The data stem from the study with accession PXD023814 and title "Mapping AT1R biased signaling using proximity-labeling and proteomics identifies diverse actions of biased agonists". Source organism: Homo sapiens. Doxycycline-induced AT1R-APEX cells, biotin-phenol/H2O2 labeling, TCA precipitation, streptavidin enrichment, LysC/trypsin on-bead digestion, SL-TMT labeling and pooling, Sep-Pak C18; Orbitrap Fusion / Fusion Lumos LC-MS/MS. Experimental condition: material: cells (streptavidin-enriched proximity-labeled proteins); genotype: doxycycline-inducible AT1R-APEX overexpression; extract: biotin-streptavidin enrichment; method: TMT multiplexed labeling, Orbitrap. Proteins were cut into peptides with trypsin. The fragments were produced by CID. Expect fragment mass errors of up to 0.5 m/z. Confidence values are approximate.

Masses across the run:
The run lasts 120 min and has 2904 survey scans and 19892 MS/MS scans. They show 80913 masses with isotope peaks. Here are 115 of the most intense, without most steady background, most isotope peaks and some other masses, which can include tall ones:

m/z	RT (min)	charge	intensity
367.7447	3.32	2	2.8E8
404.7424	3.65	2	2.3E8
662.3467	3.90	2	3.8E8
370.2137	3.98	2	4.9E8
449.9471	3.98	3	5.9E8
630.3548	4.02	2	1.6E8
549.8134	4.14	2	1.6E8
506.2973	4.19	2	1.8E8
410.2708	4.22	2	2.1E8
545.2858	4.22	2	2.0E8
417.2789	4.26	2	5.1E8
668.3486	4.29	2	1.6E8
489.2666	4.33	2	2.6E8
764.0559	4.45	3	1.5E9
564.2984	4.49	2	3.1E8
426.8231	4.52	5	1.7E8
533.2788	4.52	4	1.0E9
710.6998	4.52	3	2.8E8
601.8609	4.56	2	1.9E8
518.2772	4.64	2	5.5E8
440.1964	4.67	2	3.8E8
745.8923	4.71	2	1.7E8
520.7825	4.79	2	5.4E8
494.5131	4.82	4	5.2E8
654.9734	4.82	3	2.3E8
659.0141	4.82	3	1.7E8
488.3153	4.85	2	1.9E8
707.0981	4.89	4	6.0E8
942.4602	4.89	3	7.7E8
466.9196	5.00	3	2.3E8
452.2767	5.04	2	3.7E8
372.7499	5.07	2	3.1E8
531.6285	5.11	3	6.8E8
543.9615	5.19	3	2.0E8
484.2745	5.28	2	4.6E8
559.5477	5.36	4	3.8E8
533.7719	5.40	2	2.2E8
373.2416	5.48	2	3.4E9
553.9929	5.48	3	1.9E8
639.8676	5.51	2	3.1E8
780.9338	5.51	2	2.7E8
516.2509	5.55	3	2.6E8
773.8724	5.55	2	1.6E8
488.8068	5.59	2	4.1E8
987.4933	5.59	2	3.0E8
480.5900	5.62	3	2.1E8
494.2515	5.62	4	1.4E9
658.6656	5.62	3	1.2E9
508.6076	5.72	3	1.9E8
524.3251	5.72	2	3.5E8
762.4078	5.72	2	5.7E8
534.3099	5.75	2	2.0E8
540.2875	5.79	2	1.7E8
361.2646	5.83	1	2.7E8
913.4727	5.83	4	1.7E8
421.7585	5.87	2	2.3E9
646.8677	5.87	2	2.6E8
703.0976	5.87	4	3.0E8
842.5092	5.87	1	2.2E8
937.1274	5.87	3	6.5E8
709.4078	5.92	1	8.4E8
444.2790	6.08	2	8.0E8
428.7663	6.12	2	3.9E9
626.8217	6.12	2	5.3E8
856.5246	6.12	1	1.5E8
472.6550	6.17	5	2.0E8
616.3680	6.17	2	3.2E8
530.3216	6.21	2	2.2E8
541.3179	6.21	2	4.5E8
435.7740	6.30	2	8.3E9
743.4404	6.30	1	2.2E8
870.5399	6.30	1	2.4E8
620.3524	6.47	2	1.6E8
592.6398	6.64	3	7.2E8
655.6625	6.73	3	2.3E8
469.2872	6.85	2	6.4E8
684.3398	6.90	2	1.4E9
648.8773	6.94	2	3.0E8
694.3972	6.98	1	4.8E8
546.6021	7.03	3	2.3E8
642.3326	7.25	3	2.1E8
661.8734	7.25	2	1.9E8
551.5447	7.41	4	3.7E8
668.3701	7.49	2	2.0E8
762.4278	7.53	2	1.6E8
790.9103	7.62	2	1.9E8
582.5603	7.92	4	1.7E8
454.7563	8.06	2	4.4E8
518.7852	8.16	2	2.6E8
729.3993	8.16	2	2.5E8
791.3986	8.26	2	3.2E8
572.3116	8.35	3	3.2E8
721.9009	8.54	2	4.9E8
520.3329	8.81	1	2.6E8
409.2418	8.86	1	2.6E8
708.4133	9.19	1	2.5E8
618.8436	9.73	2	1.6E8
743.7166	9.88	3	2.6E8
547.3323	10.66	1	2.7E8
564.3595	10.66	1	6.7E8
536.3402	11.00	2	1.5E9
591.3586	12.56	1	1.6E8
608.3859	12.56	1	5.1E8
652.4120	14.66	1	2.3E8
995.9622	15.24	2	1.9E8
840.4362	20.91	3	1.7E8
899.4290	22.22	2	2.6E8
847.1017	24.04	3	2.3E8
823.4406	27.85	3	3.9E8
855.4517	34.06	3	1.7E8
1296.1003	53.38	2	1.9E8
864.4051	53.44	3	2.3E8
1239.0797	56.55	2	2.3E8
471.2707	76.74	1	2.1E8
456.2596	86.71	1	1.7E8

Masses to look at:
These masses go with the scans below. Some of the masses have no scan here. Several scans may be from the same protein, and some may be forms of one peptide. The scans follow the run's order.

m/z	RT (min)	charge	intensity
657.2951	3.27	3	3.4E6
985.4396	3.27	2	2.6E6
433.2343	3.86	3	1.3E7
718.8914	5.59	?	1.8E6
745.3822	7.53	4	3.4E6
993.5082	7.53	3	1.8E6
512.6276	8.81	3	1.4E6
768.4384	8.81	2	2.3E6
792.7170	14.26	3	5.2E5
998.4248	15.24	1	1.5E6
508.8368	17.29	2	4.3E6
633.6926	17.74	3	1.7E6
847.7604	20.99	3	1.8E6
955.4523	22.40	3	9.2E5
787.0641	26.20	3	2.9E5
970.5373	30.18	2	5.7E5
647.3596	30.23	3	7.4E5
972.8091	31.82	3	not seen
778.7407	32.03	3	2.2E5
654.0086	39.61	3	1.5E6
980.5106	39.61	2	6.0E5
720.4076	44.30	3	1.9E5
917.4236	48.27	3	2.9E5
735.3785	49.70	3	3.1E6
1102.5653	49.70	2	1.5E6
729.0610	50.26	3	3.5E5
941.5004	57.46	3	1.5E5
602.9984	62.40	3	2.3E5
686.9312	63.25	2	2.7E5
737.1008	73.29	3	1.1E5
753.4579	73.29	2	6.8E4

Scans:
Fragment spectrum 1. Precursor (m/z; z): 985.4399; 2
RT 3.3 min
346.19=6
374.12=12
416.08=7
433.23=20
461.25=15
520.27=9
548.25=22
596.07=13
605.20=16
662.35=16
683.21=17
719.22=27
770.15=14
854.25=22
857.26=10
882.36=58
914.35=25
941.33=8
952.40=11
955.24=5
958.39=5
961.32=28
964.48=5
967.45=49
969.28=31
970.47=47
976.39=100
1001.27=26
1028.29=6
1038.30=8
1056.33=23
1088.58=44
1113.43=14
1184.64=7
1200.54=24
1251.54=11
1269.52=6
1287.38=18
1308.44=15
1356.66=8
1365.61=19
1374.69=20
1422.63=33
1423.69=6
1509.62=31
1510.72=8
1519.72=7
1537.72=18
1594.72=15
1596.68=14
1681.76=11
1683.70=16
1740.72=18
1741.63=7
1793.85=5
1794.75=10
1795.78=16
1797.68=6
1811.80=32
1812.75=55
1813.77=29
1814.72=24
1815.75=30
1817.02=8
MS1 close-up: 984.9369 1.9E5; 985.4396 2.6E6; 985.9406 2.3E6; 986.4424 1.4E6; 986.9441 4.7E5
First choice: (+229.16)-GSSSGGGYSSGSSSYGSGGR
Posterior probability: 0.99
Next best: none found
Source protein: Keratin, type II cytoskeletal 2 epidermal (KRT2, P35908) (or a close relative), a common contaminant
Identified fragments: p-H2O++ = 976.39 | b8+ = 882.36 | y12+ = 1088.58 | y16+ = 1422.63 | b9+ = 969.28 | y17+ = 1509.62 | b7+ = 719.22 | y11+ = 1001.27 | y10+ = 914.35 | b12+ = 1200.54 | b10+ = 1056.33 | b4+ = 548.25 | b14+ = 1374.69 | y5+ or a3+ = 433.23 | y15+ = 1365.61 | b15+ = 1537.72 | b13+ = 1287.38 | y7+ = 683.21 | b6+ = 662.35 | b19+ = 1795.78 | y19+ = 1683.70 | b5+ = 605.20 | b3+ = 461.25 | b16+ = 1594.72 | y14+ = 1308.44 | y18+ = 1596.68 | y8+ = 770.15 | b11+ = 1113.43 | y6+ = 596.07 | b2+ = 374.12 | y13+ = 1251.54 | b17+ = 1681.76 | y9+ = 857.26 | a4+ = 520.27 | y17+ iso1 = 1510.72 | a9+ = 941.33 | b14-H2O+ = 1356.66 | y5-NH3+ = 416.08 | b15-H2O+ = 1519.72 | b13-H2O+ = 1269.52 | y16+ iso1 = 1423.69 | a2+ = 346.19

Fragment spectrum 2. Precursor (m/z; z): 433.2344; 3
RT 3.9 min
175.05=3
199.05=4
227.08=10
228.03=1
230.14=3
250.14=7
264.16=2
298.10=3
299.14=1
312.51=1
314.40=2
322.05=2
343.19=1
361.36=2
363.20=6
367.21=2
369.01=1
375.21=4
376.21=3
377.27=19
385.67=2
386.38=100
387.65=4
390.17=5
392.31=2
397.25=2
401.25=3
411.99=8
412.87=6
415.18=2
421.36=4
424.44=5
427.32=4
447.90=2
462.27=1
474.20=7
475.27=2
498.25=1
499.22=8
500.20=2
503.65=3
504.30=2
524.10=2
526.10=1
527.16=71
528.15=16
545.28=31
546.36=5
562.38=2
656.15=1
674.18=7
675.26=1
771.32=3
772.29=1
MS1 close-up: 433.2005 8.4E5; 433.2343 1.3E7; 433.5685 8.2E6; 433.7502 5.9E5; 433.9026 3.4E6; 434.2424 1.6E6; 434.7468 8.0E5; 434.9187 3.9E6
First choice: (+229.16)-C(+57.02)HPEAVTVR
Posterior probability: 0.99
Next best: none found
Source protein: Tyrosine-protein phosphatase non-receptor type 13 (PTPN13, Q12923)
Identified fragments: y7++ = 386.38 | b2+ = 527.16 | y5+ = 545.28 | b4++ or y7-H2O++ = 377.27 | b2+ iso1 = 528.15 | a2+ = 499.22 | y4+ = 474.20 | y5+ iso1 = 546.36 | b1+ = 390.17 | y3+ = 375.21 | y7+ = 771.32 | y1+ = 175.05 | y4+ iso1 = 475.27 | y7+ iso1 = 772.29

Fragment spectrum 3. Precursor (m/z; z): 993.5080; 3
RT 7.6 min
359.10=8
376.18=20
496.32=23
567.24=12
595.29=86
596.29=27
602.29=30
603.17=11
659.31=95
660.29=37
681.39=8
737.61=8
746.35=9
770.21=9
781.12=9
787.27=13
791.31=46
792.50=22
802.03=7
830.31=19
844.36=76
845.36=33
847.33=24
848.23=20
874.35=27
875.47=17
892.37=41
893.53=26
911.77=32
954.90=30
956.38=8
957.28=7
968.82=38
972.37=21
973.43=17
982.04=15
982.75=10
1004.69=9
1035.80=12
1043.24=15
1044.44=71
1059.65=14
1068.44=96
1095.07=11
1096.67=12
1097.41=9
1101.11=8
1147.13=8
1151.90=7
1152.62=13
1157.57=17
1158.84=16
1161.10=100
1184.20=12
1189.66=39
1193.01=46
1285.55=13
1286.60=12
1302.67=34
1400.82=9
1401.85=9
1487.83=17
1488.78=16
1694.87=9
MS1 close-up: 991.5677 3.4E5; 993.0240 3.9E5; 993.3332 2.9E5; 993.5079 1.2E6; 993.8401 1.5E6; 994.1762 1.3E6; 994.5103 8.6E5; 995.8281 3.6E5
First choice: (+229.16)-EHVPVTPQC(+57.02)TLSDQNAQGQGPEK(+229.16)
Posterior probability: 0.99
Next best: none found
Source protein: Tyrosine-protein phosphatase non-receptor type 13 (PTPN13, Q12923)
Identified fragments: b17++ = 1068.44 | y4+ = 659.31 | b3+ = 595.29 | y6+ = 844.36 | y17++ = 1044.44 | b5+ = 791.31 | y20++ = 1193.01 | b6+ = 892.37 | b15++ = 968.82 | y4+ iso1 = 660.29 | y6+ iso1 = 845.36 | b14++ = 911.77 | y3+ = 602.29 | y22+++ or b6-H2O+ = 874.35 | b3+ iso1 = 596.29 | b6+ iso1 = 893.53 | b13++ = 847.33 | b2+ = 496.32 | b5+ iso1 = 792.50 | y7+ = 972.37 | y1+ = 376.18 | y7+ iso1 = 973.43 | y9+ = 1157.57 | y5+ = 787.27 | y10+ = 1285.55 | b18++ = 1096.67 | a3+ = 567.24 | y10+ iso1 = 1286.60 | y3+ iso1 = 603.17 | b11++ = 746.35 | b1+ = 359.10

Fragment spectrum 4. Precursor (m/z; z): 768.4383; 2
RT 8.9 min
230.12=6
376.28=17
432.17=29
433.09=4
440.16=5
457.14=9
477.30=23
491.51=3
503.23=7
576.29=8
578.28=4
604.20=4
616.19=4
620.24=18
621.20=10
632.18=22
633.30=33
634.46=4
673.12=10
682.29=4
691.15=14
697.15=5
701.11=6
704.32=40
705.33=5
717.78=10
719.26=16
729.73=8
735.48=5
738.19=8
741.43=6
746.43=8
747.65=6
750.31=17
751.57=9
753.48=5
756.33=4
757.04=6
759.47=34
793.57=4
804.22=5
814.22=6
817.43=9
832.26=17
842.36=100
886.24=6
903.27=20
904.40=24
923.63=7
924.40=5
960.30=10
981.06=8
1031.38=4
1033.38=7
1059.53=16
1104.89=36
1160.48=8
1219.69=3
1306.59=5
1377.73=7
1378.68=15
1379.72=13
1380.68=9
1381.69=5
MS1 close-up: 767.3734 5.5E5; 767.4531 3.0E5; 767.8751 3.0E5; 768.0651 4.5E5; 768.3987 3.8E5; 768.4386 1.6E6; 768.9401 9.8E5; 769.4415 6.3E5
First choice: (+229.16)-SDAESLAGVTK(+229.16)
Posterior probability: 0.99
Next best: none found
Source protein: Tyrosine-protein phosphatase non-receptor type 13 (PTPN13, Q12923)
Identified fragments: y5+ = 704.32 | y9+ = 1104.89 | p-H2O++ = 759.47 | y4+ = 633.30 | b2+ = 432.17 | y7+ = 904.40 | y2+ = 477.30 | b4+ = 632.18 | b7+ = 903.27 | b6+ = 832.26 | y1+ = 376.28 | b5+ = 719.26 | b9+ = 1059.53 | a5+ = 691.15 | b8+ = 960.30 | y6+ = 817.43 | y3+ = 576.29 | b10+ = 1160.48 | b3+ = 503.23 | y8+ = 1033.38 | b6-H2O+ = 814.22 | b5-H2O+ = 701.11 | y5+ iso1 = 705.33 | a4+ = 604.20 | y4+ iso1 = 634.46 | a9+ = 1031.38 | y4-NH3+ = 616.19 | b2+ iso1 = 433.09 | y10+ = 1219.69

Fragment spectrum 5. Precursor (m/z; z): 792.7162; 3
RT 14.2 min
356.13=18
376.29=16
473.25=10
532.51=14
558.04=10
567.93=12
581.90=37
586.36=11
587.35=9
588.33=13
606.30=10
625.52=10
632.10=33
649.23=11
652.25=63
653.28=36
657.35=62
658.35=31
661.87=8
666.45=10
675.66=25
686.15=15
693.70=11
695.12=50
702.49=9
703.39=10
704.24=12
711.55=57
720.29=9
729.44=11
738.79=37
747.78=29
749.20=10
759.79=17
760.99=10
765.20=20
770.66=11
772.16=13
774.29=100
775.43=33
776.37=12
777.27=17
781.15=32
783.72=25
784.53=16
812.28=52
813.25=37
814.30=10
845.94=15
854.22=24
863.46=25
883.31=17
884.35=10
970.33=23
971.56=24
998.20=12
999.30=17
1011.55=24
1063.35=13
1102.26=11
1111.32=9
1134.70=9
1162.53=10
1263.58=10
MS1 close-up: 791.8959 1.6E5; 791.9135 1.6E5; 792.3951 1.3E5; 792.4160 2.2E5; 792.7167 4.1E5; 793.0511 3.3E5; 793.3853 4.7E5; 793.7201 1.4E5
First choice: (+229.16)-LNSLPSEYESGSAC(+57.02)PAQTVH
Posterior probability: 0.80
Next best: none found
Source protein: Pleckstrin homology domain-containing family A member 5 (PLEKHA5, Q9HAU0), if the peptide is right
Identified fragments: y6+ = 652.25 | b4+ = 657.35 | y7+ = 812.28 | b4+ iso1 = 658.35 | b12++ = 747.78 | y9+ = 970.33 | y3+ = 356.13 | y8+ = 883.31 | y13++ or b11++ = 704.24 | b10-H2O++ = 666.45 | y8+ iso1 = 884.35

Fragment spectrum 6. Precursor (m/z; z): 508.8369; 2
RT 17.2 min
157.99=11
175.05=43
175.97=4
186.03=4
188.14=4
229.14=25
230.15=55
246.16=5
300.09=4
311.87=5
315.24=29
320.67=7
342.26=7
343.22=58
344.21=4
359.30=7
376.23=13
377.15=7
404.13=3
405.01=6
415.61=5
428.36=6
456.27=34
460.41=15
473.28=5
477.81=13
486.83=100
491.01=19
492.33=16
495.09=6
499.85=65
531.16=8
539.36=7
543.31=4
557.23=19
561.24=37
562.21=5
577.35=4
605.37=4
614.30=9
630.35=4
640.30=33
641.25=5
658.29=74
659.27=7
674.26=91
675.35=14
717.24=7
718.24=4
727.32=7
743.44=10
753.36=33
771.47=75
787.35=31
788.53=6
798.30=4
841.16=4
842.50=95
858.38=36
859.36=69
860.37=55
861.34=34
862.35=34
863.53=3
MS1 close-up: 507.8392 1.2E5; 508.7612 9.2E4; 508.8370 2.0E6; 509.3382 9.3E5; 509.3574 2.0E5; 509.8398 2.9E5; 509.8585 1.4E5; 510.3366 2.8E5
First choice: (+229.16)-LLTTIAR
Posterior probability: 0.99
Next best: none found
Source protein: Alpha-actinin-4 (ACTN4, O43707) (or a close relative)
Identified fragments: b6+ = 842.50 | y6+ = 674.26 | b5+ = 771.47 | b4+ = 658.29 | p-H2O++ = 499.85 | b1+ = 343.22 | y1+ = 175.05 | y5+ = 561.24 | b2+ = 456.27 | a1+ = 315.24 | y2-NH3+ = 229.14 | b3+ = 557.23 | y4+ = 460.41 | y6+ iso1 = 675.35 | y1-NH3+ = 157.99 | a5+ = 743.44 | y3+ = 359.30 | b4+ iso1 = 659.27 | b3-H2O+ = 539.36 | a2+ = 428.36 | y5+ iso1 = 562.21 | y2+ = 246.16 | y5-H2O+ = 543.31 | a4+ = 630.35

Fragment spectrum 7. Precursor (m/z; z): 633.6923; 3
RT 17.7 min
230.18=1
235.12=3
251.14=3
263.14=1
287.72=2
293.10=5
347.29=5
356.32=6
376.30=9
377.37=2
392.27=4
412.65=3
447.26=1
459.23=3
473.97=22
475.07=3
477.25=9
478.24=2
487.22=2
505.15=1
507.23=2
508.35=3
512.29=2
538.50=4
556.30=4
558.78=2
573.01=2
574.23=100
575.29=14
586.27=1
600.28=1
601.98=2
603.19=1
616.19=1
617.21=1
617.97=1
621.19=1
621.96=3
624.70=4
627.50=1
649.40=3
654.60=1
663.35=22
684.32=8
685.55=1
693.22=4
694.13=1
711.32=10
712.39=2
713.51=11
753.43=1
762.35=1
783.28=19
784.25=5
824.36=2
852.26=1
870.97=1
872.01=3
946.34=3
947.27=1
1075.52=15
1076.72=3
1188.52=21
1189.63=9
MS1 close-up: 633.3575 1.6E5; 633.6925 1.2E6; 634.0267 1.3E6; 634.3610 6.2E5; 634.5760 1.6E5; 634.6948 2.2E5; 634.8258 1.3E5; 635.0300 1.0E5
First choice: (+229.16)-EDPIVYEIHPTK(+229.16)
Posterior probability: 0.99
Next best: none found
Source protein: Hepatocyte growth factor receptor (MET, P08581)
Identified fragments: y3+ = 574.23 | b6++ or b2+ = 473.97 | b9++ = 663.35 | b8+ = 1188.52 | b5+ = 783.28 | b7+ = 1075.52 | y3+ iso1 = 575.29 | y10++ = 713.51 | y4+ = 711.32 | y2+ = 477.25 | y1+ = 376.30 | b8+ iso1 = 1189.63 | b4+ = 684.32 | y4++ = 356.32 | b5+ iso1 = 784.25 | y3-H2O+ = 556.30 | b6+ = 946.34 | y5++ = 412.65 | y2-H2O+ = 459.23 | y7++ = 558.78 | y5+ = 824.36 | y4+ iso1 = 712.39 | y1+ iso1 = 377.37 | y2+ iso1 = 478.24 | b6+ iso1 = 947.27

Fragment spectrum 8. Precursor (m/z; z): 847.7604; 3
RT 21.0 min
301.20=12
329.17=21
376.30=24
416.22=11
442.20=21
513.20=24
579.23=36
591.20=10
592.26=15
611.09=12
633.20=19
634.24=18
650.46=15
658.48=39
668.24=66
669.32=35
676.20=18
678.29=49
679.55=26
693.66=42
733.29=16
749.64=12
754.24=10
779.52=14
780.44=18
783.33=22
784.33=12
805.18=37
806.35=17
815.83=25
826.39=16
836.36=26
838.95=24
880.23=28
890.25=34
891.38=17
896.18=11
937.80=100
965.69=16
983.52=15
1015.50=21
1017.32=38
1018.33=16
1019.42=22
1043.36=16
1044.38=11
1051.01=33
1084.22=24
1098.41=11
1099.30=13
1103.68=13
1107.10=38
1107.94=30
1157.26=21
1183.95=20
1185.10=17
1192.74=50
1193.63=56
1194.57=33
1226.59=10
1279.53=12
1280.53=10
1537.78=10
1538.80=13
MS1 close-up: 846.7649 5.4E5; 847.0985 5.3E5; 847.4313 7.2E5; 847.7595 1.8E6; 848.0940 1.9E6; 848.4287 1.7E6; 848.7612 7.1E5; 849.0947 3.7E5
First choice: none found

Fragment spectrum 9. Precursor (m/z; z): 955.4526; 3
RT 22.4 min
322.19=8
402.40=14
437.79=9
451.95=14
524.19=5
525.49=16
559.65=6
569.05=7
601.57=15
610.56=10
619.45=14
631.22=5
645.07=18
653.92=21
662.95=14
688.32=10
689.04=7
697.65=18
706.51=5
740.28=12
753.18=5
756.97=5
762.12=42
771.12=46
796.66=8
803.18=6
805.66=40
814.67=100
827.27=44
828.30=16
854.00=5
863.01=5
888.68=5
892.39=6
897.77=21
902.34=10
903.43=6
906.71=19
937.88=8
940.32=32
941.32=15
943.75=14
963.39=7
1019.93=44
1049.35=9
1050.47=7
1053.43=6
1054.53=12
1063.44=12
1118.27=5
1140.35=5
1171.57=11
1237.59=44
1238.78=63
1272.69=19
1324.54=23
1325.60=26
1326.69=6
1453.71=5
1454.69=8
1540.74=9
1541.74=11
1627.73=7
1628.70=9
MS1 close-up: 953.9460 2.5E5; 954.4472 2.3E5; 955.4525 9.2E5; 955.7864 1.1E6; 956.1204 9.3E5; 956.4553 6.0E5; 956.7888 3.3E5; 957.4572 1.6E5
First choice: (+229.16)-TYHGDVFSTSSESPSIISSESDFR
Posterior probability: 0.99
Next best: none found
Source protein: Tyrosine-protein phosphatase non-receptor type 13 (PTPN13, Q12923)
Identified fragments: y15++ or b13++ = 814.67 | y14++ or b12++ = 771.12 | b17++ = 1019.93 | y11+ or b9+ = 1237.59 | y7+ = 827.27 | y8+ = 940.32 | y12+ or b10+ = 1324.54 | y12-H2O++ or b10-H2O++ = 653.92 | b15++ = 906.71 | y7+ iso1 = 828.30 | b7++ = 525.49 | y8+ iso1 = 941.32 | b9++ or y11++ = 619.45 | y12++ or b10++ = 662.95 | b6++ = 451.95 | b5++ = 402.40 | y6+ = 740.28 | b18++ = 1063.44 | b4+ = 688.32 | b6+ = 902.34 | b7+ = 1049.35 | y14+ or b12+ = 1540.74 | y2+ = 322.19 | b7+ iso1 = 1050.47 | b16++ = 963.39 | b6+ iso1 = 903.43 | b5+ = 803.18 | y9+ = 1053.43 | b3+ = 631.22 | y13+ = 1453.71 | b14++ = 863.01 | y10+ = 1140.35 | y4+ = 524.19 | b14-H2O++ = 854.00 | b11++ = 706.51

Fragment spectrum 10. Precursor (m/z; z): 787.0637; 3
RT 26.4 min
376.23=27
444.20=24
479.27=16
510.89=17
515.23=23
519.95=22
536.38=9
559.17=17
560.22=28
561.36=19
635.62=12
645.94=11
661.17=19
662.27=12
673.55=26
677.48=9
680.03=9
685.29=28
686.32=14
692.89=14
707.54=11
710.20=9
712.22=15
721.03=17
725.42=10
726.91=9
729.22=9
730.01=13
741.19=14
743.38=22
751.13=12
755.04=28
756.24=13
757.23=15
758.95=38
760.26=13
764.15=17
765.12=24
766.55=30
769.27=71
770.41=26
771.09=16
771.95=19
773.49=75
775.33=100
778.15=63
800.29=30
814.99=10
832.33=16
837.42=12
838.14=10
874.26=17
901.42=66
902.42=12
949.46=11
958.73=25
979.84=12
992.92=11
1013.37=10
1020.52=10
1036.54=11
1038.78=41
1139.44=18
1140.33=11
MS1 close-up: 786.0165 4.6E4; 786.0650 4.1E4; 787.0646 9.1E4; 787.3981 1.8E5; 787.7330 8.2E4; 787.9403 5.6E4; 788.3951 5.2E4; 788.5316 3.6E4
First choice: (+229.16)-VN(+0.98)DTDVTNMTHTDAVNLLR
Posterior probability: 0.98
Next best: none found
Source protein: Tyrosine-protein phosphatase non-receptor type 13 (PTPN13, Q12923)
Identified fragments: b5+ = 775.33 | y8+ = 901.42 | y9+ = 1038.78 | y7+ = 800.29 | y6+ = 685.29 | b2+ = 444.20 | y4+ = 515.23 | y13++ = 743.38 | y9++ = 519.95 | b10++ = 661.17 | y10+ = 1139.44 | b3+ = 559.17 | b6+ = 874.26 | b5-H2O+ = 757.23 | y12++ = 692.89 | y6+ iso1 = 686.32 | b11++ = 730.01 | b16++ = 979.84 | y8+ iso1 = 902.42 | b17++ = 1036.54 | y10+ iso1 = 1140.33 | b13++ = 838.14

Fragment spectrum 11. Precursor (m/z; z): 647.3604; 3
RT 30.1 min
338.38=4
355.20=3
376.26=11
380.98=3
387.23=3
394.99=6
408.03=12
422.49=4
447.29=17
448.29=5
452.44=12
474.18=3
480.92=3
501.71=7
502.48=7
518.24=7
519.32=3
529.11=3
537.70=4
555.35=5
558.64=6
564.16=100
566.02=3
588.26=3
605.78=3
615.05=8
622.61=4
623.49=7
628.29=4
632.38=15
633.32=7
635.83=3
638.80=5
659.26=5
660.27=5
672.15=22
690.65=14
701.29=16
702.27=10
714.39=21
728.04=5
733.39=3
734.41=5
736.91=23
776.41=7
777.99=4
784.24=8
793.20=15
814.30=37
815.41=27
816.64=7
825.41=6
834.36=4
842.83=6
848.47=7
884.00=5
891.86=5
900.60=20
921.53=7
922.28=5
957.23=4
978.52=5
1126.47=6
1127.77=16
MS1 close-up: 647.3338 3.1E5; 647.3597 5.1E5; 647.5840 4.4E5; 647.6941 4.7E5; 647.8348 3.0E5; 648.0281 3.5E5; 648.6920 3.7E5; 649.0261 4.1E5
First choice: (+229.16)-EDNLIPEQINASIVR
Posterior probability: 0.95
Next best: none found
Source protein: Tyrosine-protein phosphatase non-receptor type 13 (PTPN13, Q12923)
Identified fragments: y10++ = 564.16 | b5+ = 814.30 | y8+ = 900.60 | b4+ = 701.29 | b9-H2O++ = 632.38 | y10+ = 1126.47 | y6+ = 659.26 | y3+ = 387.23 | b3+ = 588.26

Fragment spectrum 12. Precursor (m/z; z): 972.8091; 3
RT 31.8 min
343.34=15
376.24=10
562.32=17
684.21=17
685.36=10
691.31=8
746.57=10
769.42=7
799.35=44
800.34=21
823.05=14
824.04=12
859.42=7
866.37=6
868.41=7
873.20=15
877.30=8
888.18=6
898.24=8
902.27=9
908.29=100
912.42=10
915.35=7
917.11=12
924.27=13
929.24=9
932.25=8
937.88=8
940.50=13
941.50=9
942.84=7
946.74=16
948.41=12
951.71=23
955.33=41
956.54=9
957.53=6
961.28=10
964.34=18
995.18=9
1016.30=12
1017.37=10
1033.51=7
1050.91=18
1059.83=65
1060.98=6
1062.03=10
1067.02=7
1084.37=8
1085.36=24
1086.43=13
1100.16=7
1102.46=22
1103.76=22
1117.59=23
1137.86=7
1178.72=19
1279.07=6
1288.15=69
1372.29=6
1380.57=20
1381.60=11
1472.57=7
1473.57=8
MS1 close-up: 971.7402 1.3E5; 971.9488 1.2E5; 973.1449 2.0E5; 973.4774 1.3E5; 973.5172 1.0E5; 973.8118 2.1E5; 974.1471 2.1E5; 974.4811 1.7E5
First choice: (+229.16)-LPEDDERPPEEYDQPWEWK(+229.16)
Posterior probability: 0.99
Next best: none found
Source protein: SH2 domain-containing adapter protein F (SHF, Q7M4L6)
Identified fragments: b13++ = 908.29 | y14++ = 1059.83 | b5+ = 799.35 | y6+ = 1102.46 | b5+ iso1 = 800.34 | y8+ = 1380.57 | b4+ = 684.21 | y2+ = 562.32 | y12++ = 917.11 | y8+ iso1 = 1381.60 | y1+ = 376.24 | y13++ = 995.18 | y3+ = 691.31 | y4+ = 877.30 | y11++ = 868.41

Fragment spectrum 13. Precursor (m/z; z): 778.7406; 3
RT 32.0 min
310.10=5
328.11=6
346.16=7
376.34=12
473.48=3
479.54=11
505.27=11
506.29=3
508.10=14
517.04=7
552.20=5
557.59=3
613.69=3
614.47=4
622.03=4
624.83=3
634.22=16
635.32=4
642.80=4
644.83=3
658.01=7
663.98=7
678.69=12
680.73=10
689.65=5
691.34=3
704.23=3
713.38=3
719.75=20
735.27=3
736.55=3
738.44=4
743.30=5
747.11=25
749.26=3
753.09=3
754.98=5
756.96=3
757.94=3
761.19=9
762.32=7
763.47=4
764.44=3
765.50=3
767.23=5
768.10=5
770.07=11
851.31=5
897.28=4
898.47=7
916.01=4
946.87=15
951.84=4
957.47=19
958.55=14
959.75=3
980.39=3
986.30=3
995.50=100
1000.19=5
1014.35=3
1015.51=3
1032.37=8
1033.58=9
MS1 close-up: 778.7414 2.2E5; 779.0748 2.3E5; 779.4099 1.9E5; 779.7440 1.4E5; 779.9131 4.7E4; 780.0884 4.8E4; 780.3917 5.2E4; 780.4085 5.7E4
First choice: (+42.01)-SSEPPPPYPGGPTAPLLEEK(+229.16)
Posterior probability: 0.99
Next best: none found
Source protein: Cell death-inducing p53-target protein 1 (CDIP1, Q9H305)
Identified fragments: y17++ = 995.50 | y4+ = 747.11 | y12++ = 719.75 | y6+ = 957.47 | y3+ = 634.22 | y16++ = 946.87 | y6+ iso1 = 958.55 | y1+ = 376.34 | y6++ = 479.54 | y2+ = 505.27 | b14-H2O++ or b14-NH3++ = 680.73 | b3+ = 346.16 | y3+ iso1 = 635.32 | b8+ = 897.28 | y2+ iso1 = 506.29

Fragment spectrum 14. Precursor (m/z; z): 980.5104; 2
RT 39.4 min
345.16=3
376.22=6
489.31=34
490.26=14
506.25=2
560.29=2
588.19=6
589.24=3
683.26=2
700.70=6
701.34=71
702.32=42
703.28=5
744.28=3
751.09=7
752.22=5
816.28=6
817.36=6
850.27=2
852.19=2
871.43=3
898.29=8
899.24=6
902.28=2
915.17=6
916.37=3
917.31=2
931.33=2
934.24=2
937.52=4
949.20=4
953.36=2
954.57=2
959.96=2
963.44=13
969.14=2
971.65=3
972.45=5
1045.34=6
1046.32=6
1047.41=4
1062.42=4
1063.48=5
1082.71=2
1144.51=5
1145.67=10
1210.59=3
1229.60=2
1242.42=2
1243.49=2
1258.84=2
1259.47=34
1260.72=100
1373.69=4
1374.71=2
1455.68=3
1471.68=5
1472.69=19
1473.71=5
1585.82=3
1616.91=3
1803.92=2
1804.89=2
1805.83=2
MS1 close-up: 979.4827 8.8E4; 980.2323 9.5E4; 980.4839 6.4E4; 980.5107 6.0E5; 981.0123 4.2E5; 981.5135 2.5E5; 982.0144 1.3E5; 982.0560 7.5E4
First choice: (+229.16)-DNEYFFVDPDLK(+229.16)
Posterior probability: 0.99
Next best: none found
Source protein: Tyrosine-protein phosphatase non-receptor type 13 (PTPN13, Q12923)
Identified fragments: y4+ = 701.34 | y4+ iso1 = 702.32 | b8+ = 1259.47 | y2+ = 489.31 | y2+ iso1 = 490.26 | b5+ = 898.29 | y1+ = 376.22 | y5+ = 816.28 | b3+ = 588.19 | b6+ = 1045.34 | b10+ = 1471.68 | b7+ = 1144.51 | y7+ = 1062.42 | b1+ = 345.16 | p-H2O++ = 971.65 | b8-NH3+ = 1242.42 | y4-H2O+ = 683.26 | a3+ = 560.29

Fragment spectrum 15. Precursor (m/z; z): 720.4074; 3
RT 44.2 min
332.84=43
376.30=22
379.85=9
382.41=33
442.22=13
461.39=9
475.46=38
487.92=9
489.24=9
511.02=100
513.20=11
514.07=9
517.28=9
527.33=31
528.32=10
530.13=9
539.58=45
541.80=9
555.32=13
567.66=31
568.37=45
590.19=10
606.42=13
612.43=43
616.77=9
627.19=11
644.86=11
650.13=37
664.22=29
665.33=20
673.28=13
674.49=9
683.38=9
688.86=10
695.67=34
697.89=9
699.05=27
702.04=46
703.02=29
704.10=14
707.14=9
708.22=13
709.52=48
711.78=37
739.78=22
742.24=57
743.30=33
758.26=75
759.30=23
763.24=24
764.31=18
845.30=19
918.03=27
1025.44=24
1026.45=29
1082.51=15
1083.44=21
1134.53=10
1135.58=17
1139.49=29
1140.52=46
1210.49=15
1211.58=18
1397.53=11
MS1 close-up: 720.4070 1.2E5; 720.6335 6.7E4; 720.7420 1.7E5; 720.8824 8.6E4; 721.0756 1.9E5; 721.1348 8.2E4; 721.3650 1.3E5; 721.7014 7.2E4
First choice: (+229.16)-ALLHVWAGGPWPQGATLR
Posterior probability: 0.99
Next best: none found
Source protein: Chondroitin sulfate proteoglycan 4 (CSPG4, Q6UVK1)
Identified fragments: b7++ = 511.02 | b12++ = 758.26 | y7+ = 742.24 | b11++ = 709.52 | b8++ = 539.58 | b4++ = 332.84 | b6++ = 475.46 | y7+ iso1 = 743.30 | b5++ = 382.41 | b3+ = 527.33 | b9++ = 567.66 | b4+ = 664.22 | y11+ = 1139.49 | y13++ = 699.05 | y9+ = 1025.44 | y12+ = 1210.49 | y10+ = 1082.51 | y4-H2O+ = 442.22 | y9++ = 513.20 | b9+ = 1134.53 | b3+ iso1 = 528.32 | y10++ = 541.80 | b10++ = 616.77 | y5+ = 517.28

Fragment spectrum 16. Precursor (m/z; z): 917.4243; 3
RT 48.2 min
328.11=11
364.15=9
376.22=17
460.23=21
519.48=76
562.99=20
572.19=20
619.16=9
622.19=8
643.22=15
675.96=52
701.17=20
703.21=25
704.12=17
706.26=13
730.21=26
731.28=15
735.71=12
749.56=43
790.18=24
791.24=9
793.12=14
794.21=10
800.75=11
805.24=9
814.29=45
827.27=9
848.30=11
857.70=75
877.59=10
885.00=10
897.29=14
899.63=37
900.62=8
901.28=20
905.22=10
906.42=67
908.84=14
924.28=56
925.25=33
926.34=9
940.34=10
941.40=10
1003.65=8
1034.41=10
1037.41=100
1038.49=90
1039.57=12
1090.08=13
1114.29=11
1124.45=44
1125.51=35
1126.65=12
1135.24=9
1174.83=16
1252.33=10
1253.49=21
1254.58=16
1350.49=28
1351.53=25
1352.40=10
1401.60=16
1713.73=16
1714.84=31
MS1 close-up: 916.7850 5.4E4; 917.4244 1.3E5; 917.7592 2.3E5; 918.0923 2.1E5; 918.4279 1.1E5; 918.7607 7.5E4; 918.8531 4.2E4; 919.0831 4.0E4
First choice: (+229.16)-EEMSSMPDDVFESPPLSASYFR
Posterior probability: 0.99
Next best: none found
Source protein: Inactive rhomboid protein 2 (RHBDF2, Q6PJF5)
Identified fragments: y9+ = 1037.41 | y9++ = 519.48 | b13++ = 857.70 | b6+ = 924.28 | b10++ = 675.96 | b12++ = 814.29 | y10+ = 1124.45 | b11++ = 749.56 | y10+ iso1 = 1125.51 | b6+ iso1 = 925.25 | b10+ = 1350.49 | y6+ = 730.21 | b10+ iso1 = 1351.53 | a2+ = 460.23 | y11+ = 1253.49 | y4+ = 572.19 | y12++ = 701.17 | b13+ = 1713.73 | y11+ iso1 = 1254.58 | y6+ iso1 = 731.28 | y5+ = 643.22 | b5+ = 793.12 | b18++ = 1090.08 | b4+ = 706.26 | b13-H2O++ = 848.30 | y8+ = 940.34 | b3+ = 619.16

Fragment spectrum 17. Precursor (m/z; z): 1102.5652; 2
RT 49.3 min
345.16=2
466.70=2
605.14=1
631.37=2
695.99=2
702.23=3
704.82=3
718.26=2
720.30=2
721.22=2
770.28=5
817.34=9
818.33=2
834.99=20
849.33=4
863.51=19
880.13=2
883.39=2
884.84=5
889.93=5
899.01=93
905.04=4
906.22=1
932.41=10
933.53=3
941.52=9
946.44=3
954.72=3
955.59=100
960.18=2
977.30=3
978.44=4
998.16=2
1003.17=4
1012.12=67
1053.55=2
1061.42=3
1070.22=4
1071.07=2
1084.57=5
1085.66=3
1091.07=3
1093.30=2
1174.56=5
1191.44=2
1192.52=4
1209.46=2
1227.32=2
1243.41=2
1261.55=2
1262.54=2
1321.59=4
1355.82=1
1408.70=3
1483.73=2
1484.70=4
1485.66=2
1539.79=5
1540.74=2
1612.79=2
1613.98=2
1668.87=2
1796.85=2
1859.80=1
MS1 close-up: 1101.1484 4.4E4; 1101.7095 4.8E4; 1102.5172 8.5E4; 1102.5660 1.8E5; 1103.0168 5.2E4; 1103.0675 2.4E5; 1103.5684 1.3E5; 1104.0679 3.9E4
First choice: (+229.16)-DK(+229.16)DDELSFMEGAIIY
Posterior probability: 0.99
Next best: none found
Source protein: Abl interactor 1 (ABI1, Q8IZP0)
Identified fragments: b13++ = 955.59 | b12++ = 899.01 | b14++ = 1012.12 | b10++ = 834.99 | b11++ = 863.51 | b4+ = 932.41 | b3+ = 817.34 | b9++ = 770.28 | b9+ = 1539.79 | b6+ = 1174.56 | y13-H2O+ = 1484.70 | b5+ = 1061.42 | b8++ = 704.82 | b8+ = 1408.70 | b2+ = 702.23 | b4+ iso1 = 933.53 | b3+ iso1 = 818.33 | b10+ = 1668.87 | b9+ iso1 = 1540.74 | y13-H2O+ iso1 = 1485.66 | b7++ = 631.37 | b7+ = 1261.55 | b12+ = 1796.85 | b7+ iso1 = 1262.54 | b1+ = 345.16

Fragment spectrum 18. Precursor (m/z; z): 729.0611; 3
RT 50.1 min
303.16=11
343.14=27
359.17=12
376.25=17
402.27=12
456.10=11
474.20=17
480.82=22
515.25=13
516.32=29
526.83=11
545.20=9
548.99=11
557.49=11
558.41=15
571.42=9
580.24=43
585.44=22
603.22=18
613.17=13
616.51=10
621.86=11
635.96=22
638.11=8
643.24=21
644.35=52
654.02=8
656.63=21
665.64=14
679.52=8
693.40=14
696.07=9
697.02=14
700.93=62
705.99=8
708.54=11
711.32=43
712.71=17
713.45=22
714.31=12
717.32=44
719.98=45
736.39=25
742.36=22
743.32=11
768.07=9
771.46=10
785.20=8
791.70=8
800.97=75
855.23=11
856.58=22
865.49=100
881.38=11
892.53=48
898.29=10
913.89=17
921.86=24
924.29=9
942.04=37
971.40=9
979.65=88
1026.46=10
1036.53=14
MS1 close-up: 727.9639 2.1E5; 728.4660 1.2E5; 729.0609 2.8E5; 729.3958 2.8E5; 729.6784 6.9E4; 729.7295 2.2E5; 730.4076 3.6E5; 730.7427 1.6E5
First choice: LNDLEEALQQAK(+229.16)EDLAR
Posterior probability: 0.99
Next best: none found
Source protein: Keratin, type II cytoskeletal 2 epidermal (KRT2, P35908) (or a close relative), a common contaminant
Identified fragments: y13++ = 865.49 | y15++ = 979.65 | y12++ = 800.97 | y10++ = 700.93 | y9++ = 644.35 | y8++ = 580.24 | b3+ = 343.14 | y11++ = 736.39 | b13++ or y13-H2O++ = 856.58 | y5+ = 603.22 | y4+ = 474.20 | y16++ = 1036.53 | y3+ = 359.17 | b8+ = 898.29 | b9+ = 1026.46

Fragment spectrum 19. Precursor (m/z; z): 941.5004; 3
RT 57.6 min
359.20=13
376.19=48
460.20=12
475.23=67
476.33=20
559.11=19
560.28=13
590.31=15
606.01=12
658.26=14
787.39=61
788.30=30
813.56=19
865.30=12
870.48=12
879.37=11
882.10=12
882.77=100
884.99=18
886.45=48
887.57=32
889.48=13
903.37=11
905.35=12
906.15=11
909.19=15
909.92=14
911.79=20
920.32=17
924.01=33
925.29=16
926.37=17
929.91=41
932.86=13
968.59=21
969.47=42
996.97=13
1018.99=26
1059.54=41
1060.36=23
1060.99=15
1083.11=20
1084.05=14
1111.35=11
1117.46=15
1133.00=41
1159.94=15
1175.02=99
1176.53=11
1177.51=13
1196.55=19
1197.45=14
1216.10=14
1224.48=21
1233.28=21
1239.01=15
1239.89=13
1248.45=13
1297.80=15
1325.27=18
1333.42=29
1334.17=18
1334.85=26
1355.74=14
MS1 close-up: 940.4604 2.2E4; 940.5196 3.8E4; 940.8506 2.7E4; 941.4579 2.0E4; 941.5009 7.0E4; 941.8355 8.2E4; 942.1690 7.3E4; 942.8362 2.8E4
First choice: (+229.16)-ETVVEVPQVTWEDIGGLEDVK(+229.16) and a sodium ion in place of a proton (+21.982 Da), position not fixed by the fragments
Posterior probability: 0.90
Next best: none found
Source protein: Transitional endoplasmic reticulum ATPase (VCP, P55072)
Identified fragments: b13++ = 882.77 | b19++ = 1175.02 | y2+ = 475.23 | b5+ = 787.39 | y1+ = 376.19 | b6+ = 886.45 | y15++ = 969.47 | y18++ = 1133.00 | b14-H2O++ = 929.91 | y8+ = 1059.54 | b6+ iso1 = 887.57 | b5+ iso1 = 788.30 | y16++ = 1018.99 | y8+ iso1 = 1060.36 | y17++ = 1083.11 | y2+ iso1 = 476.33 | b3+ = 559.11 | y9+ = 1196.55 | y14++ = 920.32 | b18++ = 1117.46 | y3+ = 590.31 | y9+ iso1 = 1197.45 | b4+ = 658.26 | b1+ or y1-NH3+ = 359.20 | y6+ = 889.48 | b2+ = 460.20

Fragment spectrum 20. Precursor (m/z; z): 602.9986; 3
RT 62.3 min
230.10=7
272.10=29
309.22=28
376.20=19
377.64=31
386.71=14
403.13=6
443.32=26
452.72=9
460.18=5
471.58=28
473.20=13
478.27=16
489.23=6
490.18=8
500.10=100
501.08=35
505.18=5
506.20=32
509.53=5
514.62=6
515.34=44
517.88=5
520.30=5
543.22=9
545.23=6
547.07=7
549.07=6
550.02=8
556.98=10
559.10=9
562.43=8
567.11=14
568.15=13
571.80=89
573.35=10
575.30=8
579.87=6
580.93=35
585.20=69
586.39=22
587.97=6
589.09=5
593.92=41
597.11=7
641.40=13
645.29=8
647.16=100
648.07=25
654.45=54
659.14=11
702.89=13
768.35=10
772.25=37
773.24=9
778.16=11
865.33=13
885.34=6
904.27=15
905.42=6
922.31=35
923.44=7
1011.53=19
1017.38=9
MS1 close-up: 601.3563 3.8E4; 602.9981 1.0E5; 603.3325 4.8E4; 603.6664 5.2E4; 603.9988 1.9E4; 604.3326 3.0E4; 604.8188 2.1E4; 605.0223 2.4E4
First choice: (+229.16)-ALSASLLGSMFPMPR
Posterior probability: 0.99
Next best: none found
Source protein: High affinity cationic amino acid transporter 1 (SLC7A1, P30825)
Identified fragments: y4+ = 500.10 | y5+ = 647.16 | b10-H2O++ = 571.80 | b11++ = 654.45 | b9++ = 515.34 | b6+ = 772.25 | b10++ = 580.93 | y8+ = 922.31 | y4+ iso1 = 501.08 | b9-H2O++ = 506.20 | y2+ = 272.10 | b8++ = 471.58 | b7++ = 443.32 | y5+ iso1 = 648.07 | b9-H2O+ = 1011.53 | y7+ = 865.33 | a3+ = 473.20 | b12++ = 702.89 | y6+ = 778.16 | b5+ = 659.14 | b13++ = 768.35 | y8-H2O++ = 452.72 | b6+ iso1 = 773.24 | p-H2O+++ = 597.11 | y8+ iso1 = 923.44 | b7+ = 885.34 | y3+ = 403.13

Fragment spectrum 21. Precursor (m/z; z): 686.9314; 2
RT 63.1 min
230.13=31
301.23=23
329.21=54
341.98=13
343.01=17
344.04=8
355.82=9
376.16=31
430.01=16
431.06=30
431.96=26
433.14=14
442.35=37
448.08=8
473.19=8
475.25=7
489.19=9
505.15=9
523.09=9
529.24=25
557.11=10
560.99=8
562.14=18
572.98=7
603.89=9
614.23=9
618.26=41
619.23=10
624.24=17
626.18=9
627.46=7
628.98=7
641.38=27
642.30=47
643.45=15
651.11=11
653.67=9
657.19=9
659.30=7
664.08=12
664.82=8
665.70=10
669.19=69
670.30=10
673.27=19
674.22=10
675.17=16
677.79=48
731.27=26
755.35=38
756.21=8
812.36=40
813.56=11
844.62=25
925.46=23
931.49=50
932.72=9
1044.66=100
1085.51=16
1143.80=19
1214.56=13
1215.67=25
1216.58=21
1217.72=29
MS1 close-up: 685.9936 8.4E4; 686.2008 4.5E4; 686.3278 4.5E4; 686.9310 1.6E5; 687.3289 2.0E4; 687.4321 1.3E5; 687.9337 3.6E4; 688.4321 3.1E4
First choice: (+229.16)-VLSLLGIC(+57.02)LR
Posterior probability: 0.99
Next best: none found
Source protein: Hepatocyte growth factor receptor (MET, P08581)
Identified fragments: y9+ = 1044.66 | b1+ = 329.21 | y8+ = 931.49 | p-H2O++ = 677.79 | b4+ = 642.30 | y5+ = 618.26 | b6+ = 812.36 | b5+ = 755.35 | b2+ = 442.35 | y6+ = 731.27 | y7+ = 844.62 | b3+ = 529.24 | b7+ = 925.46 | a1+ = 301.23 | b4-H2O+ = 624.24 | b8+ = 1085.51 | b4+ iso1 = 643.45 | y5+ iso1 = 619.23 | a4+ = 614.23 | y3+ = 448.08 | b5+ iso1 = 756.21 | y4+ = 560.99

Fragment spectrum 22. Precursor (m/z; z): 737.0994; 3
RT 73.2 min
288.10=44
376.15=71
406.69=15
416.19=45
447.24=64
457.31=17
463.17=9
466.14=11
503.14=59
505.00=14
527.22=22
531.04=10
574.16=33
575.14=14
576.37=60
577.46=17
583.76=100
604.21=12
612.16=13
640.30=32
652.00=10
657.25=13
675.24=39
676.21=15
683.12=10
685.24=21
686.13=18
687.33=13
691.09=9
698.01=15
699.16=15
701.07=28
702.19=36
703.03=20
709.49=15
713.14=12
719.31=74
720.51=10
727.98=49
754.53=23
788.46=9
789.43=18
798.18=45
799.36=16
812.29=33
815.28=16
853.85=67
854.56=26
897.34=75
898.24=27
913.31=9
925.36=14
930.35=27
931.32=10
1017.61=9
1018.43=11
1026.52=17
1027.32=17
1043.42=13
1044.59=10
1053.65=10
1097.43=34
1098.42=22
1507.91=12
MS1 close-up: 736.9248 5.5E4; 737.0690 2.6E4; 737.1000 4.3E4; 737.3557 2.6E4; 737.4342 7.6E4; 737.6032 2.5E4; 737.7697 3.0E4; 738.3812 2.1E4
First choice: (+229.16)-ALANNVLQLLDIQASQLR
Posterior probability: 0.99
Next best: none found
Source protein: Abl interactor 1 (ABI1, Q8IZP0)
Identified fragments: b9++ = 583.76 | b15++ = 897.34 | b14++ = 853.85 | y4+ = 503.14 | y3+ = 416.19 | y2+ = 288.10 | y6+ = 702.19 | b6+ = 812.29 | y5+ = 574.16 | b10++ = 640.30 | y8+ = 930.35 | b12++ = 754.53 | b8++ = 527.22 | y6-NH3+ or a5+ = 685.24 | y6+ iso1 = 703.03 | y7+ = 815.28 | y12++ = 699.16 | b11++ = 698.01 | y5+ iso1 = 575.14 | b7+ = 925.36 | y9+ = 1043.42 | b5+ = 713.14 | b12+ = 1507.91 | b17++ = 1018.43 | y8+ iso1 = 931.32 | y9+ iso1 = 1044.59 | b7++ = 463.17 | y8-NH3+ = 913.31

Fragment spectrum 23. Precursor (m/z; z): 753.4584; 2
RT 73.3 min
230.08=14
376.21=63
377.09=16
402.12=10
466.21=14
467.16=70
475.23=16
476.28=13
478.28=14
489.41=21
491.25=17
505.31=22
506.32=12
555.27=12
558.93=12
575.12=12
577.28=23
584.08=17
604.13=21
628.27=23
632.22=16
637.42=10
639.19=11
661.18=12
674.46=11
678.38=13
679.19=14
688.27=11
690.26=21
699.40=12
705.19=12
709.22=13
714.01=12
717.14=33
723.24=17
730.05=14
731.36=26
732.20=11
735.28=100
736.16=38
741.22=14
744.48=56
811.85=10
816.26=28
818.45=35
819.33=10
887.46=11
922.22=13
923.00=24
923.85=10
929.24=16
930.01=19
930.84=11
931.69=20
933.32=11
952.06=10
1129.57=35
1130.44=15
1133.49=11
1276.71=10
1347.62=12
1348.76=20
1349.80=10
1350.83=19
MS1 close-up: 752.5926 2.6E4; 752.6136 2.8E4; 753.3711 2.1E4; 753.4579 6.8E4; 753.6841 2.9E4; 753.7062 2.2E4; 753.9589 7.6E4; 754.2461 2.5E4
First choice: (+229.16)-FTVIQLVGMLR
Posterior probability: 0.99
Next best: none found
Source protein: Ephrin type-B receptor 4 (EPHB4, P54760) (or a close relative)
Identified fragments: p-H2O++ = 744.48 | b5+ = 818.45 | y10+ = 1129.57 | y7+ = 816.26 | b3+ = 577.28 | b4+ = 690.26 | b6+ = 931.69 | y10+ iso1 = 1130.44 | b2+ = 478.28 | y5+ = 575.12 | y6+ = 688.27 | y3-NH3+ = 402.12 | b5+ iso1 = 819.33

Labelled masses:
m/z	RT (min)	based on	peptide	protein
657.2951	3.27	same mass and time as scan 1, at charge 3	(+229.16)-GSSSGGGYSSGSSSYGSGGR	KRT2 (or a close relative), a contaminant
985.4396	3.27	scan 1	(+229.16)-GSSSGGGYSSGSSSYGSGGR	KRT2 (or a close relative), a contaminant
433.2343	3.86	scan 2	(+229.16)-C(+57.02)HPEAVTVR	PTPN13
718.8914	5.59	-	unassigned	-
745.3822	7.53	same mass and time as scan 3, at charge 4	(+229.16)-EHVPVTPQC(+57.02)TLSDQNAQGQGPEK(+229.16)	PTPN13
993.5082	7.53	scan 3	(+229.16)-EHVPVTPQC(+57.02)TLSDQNAQGQGPEK(+229.16)	PTPN13
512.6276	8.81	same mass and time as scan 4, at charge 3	(+229.16)-SDAESLAGVTK(+229.16)	PTPN13
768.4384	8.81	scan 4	(+229.16)-SDAESLAGVTK(+229.16)	PTPN13
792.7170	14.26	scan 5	(+229.16)-LNSLPSEYESGSAC(+57.02)PAQTVH (uncertain)	PLEKHA5, if the peptide is right
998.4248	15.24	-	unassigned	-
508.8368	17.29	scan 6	(+229.16)-LLTTIAR	ACTN4 (or a close relative)
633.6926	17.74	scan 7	(+229.16)-EDPIVYEIHPTK(+229.16)	MET
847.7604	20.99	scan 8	unassigned	-
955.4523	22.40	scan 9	(+229.16)-TYHGDVFSTSSESPSIISSESDFR	PTPN13
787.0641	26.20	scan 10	(+229.16)-VN(+0.98)DTDVTNMTHTDAVNLLR	PTPN13
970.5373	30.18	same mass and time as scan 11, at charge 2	(+229.16)-EDNLIPEQINASIVR	PTPN13
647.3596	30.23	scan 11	(+229.16)-EDNLIPEQINASIVR	PTPN13
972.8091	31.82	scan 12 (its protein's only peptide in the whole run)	(+229.16)-LPEDDERPPEEYDQPWEWK(+229.16)	SHF (rests on one peptide)
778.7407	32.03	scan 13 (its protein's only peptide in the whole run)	(+42.01)-SSEPPPPYPGGPTAPLLEEK(+229.16)	CDIP1 (rests on one peptide)
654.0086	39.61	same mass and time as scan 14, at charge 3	(+229.16)-DNEYFFVDPDLK(+229.16)	PTPN13
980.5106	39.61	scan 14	(+229.16)-DNEYFFVDPDLK(+229.16)	PTPN13
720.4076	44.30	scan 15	(+229.16)-ALLHVWAGGPWPQGATLR	CSPG4
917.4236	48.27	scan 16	(+229.16)-EEMSSMPDDVFESPPLSASYFR	RHBDF2
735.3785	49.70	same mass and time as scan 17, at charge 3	(+229.16)-DK(+229.16)DDELSFMEGAIIY	ABI1
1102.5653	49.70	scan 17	(+229.16)-DK(+229.16)DDELSFMEGAIIY	ABI1
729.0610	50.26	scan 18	LNDLEEALQQAK(+229.16)EDLAR	KRT2 (or a close relative), a contaminant
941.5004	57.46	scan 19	(+229.16)-ETVVEVPQVTWEDIGGLEDVK(+229.16), carrying a sodium ion in place of a proton (+21.982 Da) at an undetermined site	VCP
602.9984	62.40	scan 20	(+229.16)-ALSASLLGSMFPMPR	SLC7A1
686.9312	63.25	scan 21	(+229.16)-VLSLLGIC(+57.02)LR	MET
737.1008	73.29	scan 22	(+229.16)-ALANNVLQLLDIQASQLR	ABI1
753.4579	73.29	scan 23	(+229.16)-FTVIQLVGMLR	EPHB4 (or a close relative)

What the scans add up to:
- Scans 1 and 18: 2 peptides of Keratin, type II cytoskeletal 2 epidermal (KRT2, P35908), a common contaminant. These scans cover residues 442-458 and 525-544 of its 639 residues.
- Scans 2, 3, 4, 9, 10, 11 and 14: 7 peptides of Tyrosine-protein phosphatase non-receptor type 13 (PTPN13, Q12923). These scans cover residues 324-332, 406-429, 620-631, 1010-1020, 1459-1481, 1518-1532 and 1837-1855 of its 2485 residues.
- Scans 7 and 21: 2 peptides of Hepatocyte growth factor receptor (MET, P08581). These scans cover residues 740-751 and 1139-1148 of its 1390 residues.
- Scans 17 and 22: 2 peptides of Abl interactor 1 (ABI1, Q8IZP0). These scans cover residues 67-84 and 460-474 of its 508 residues.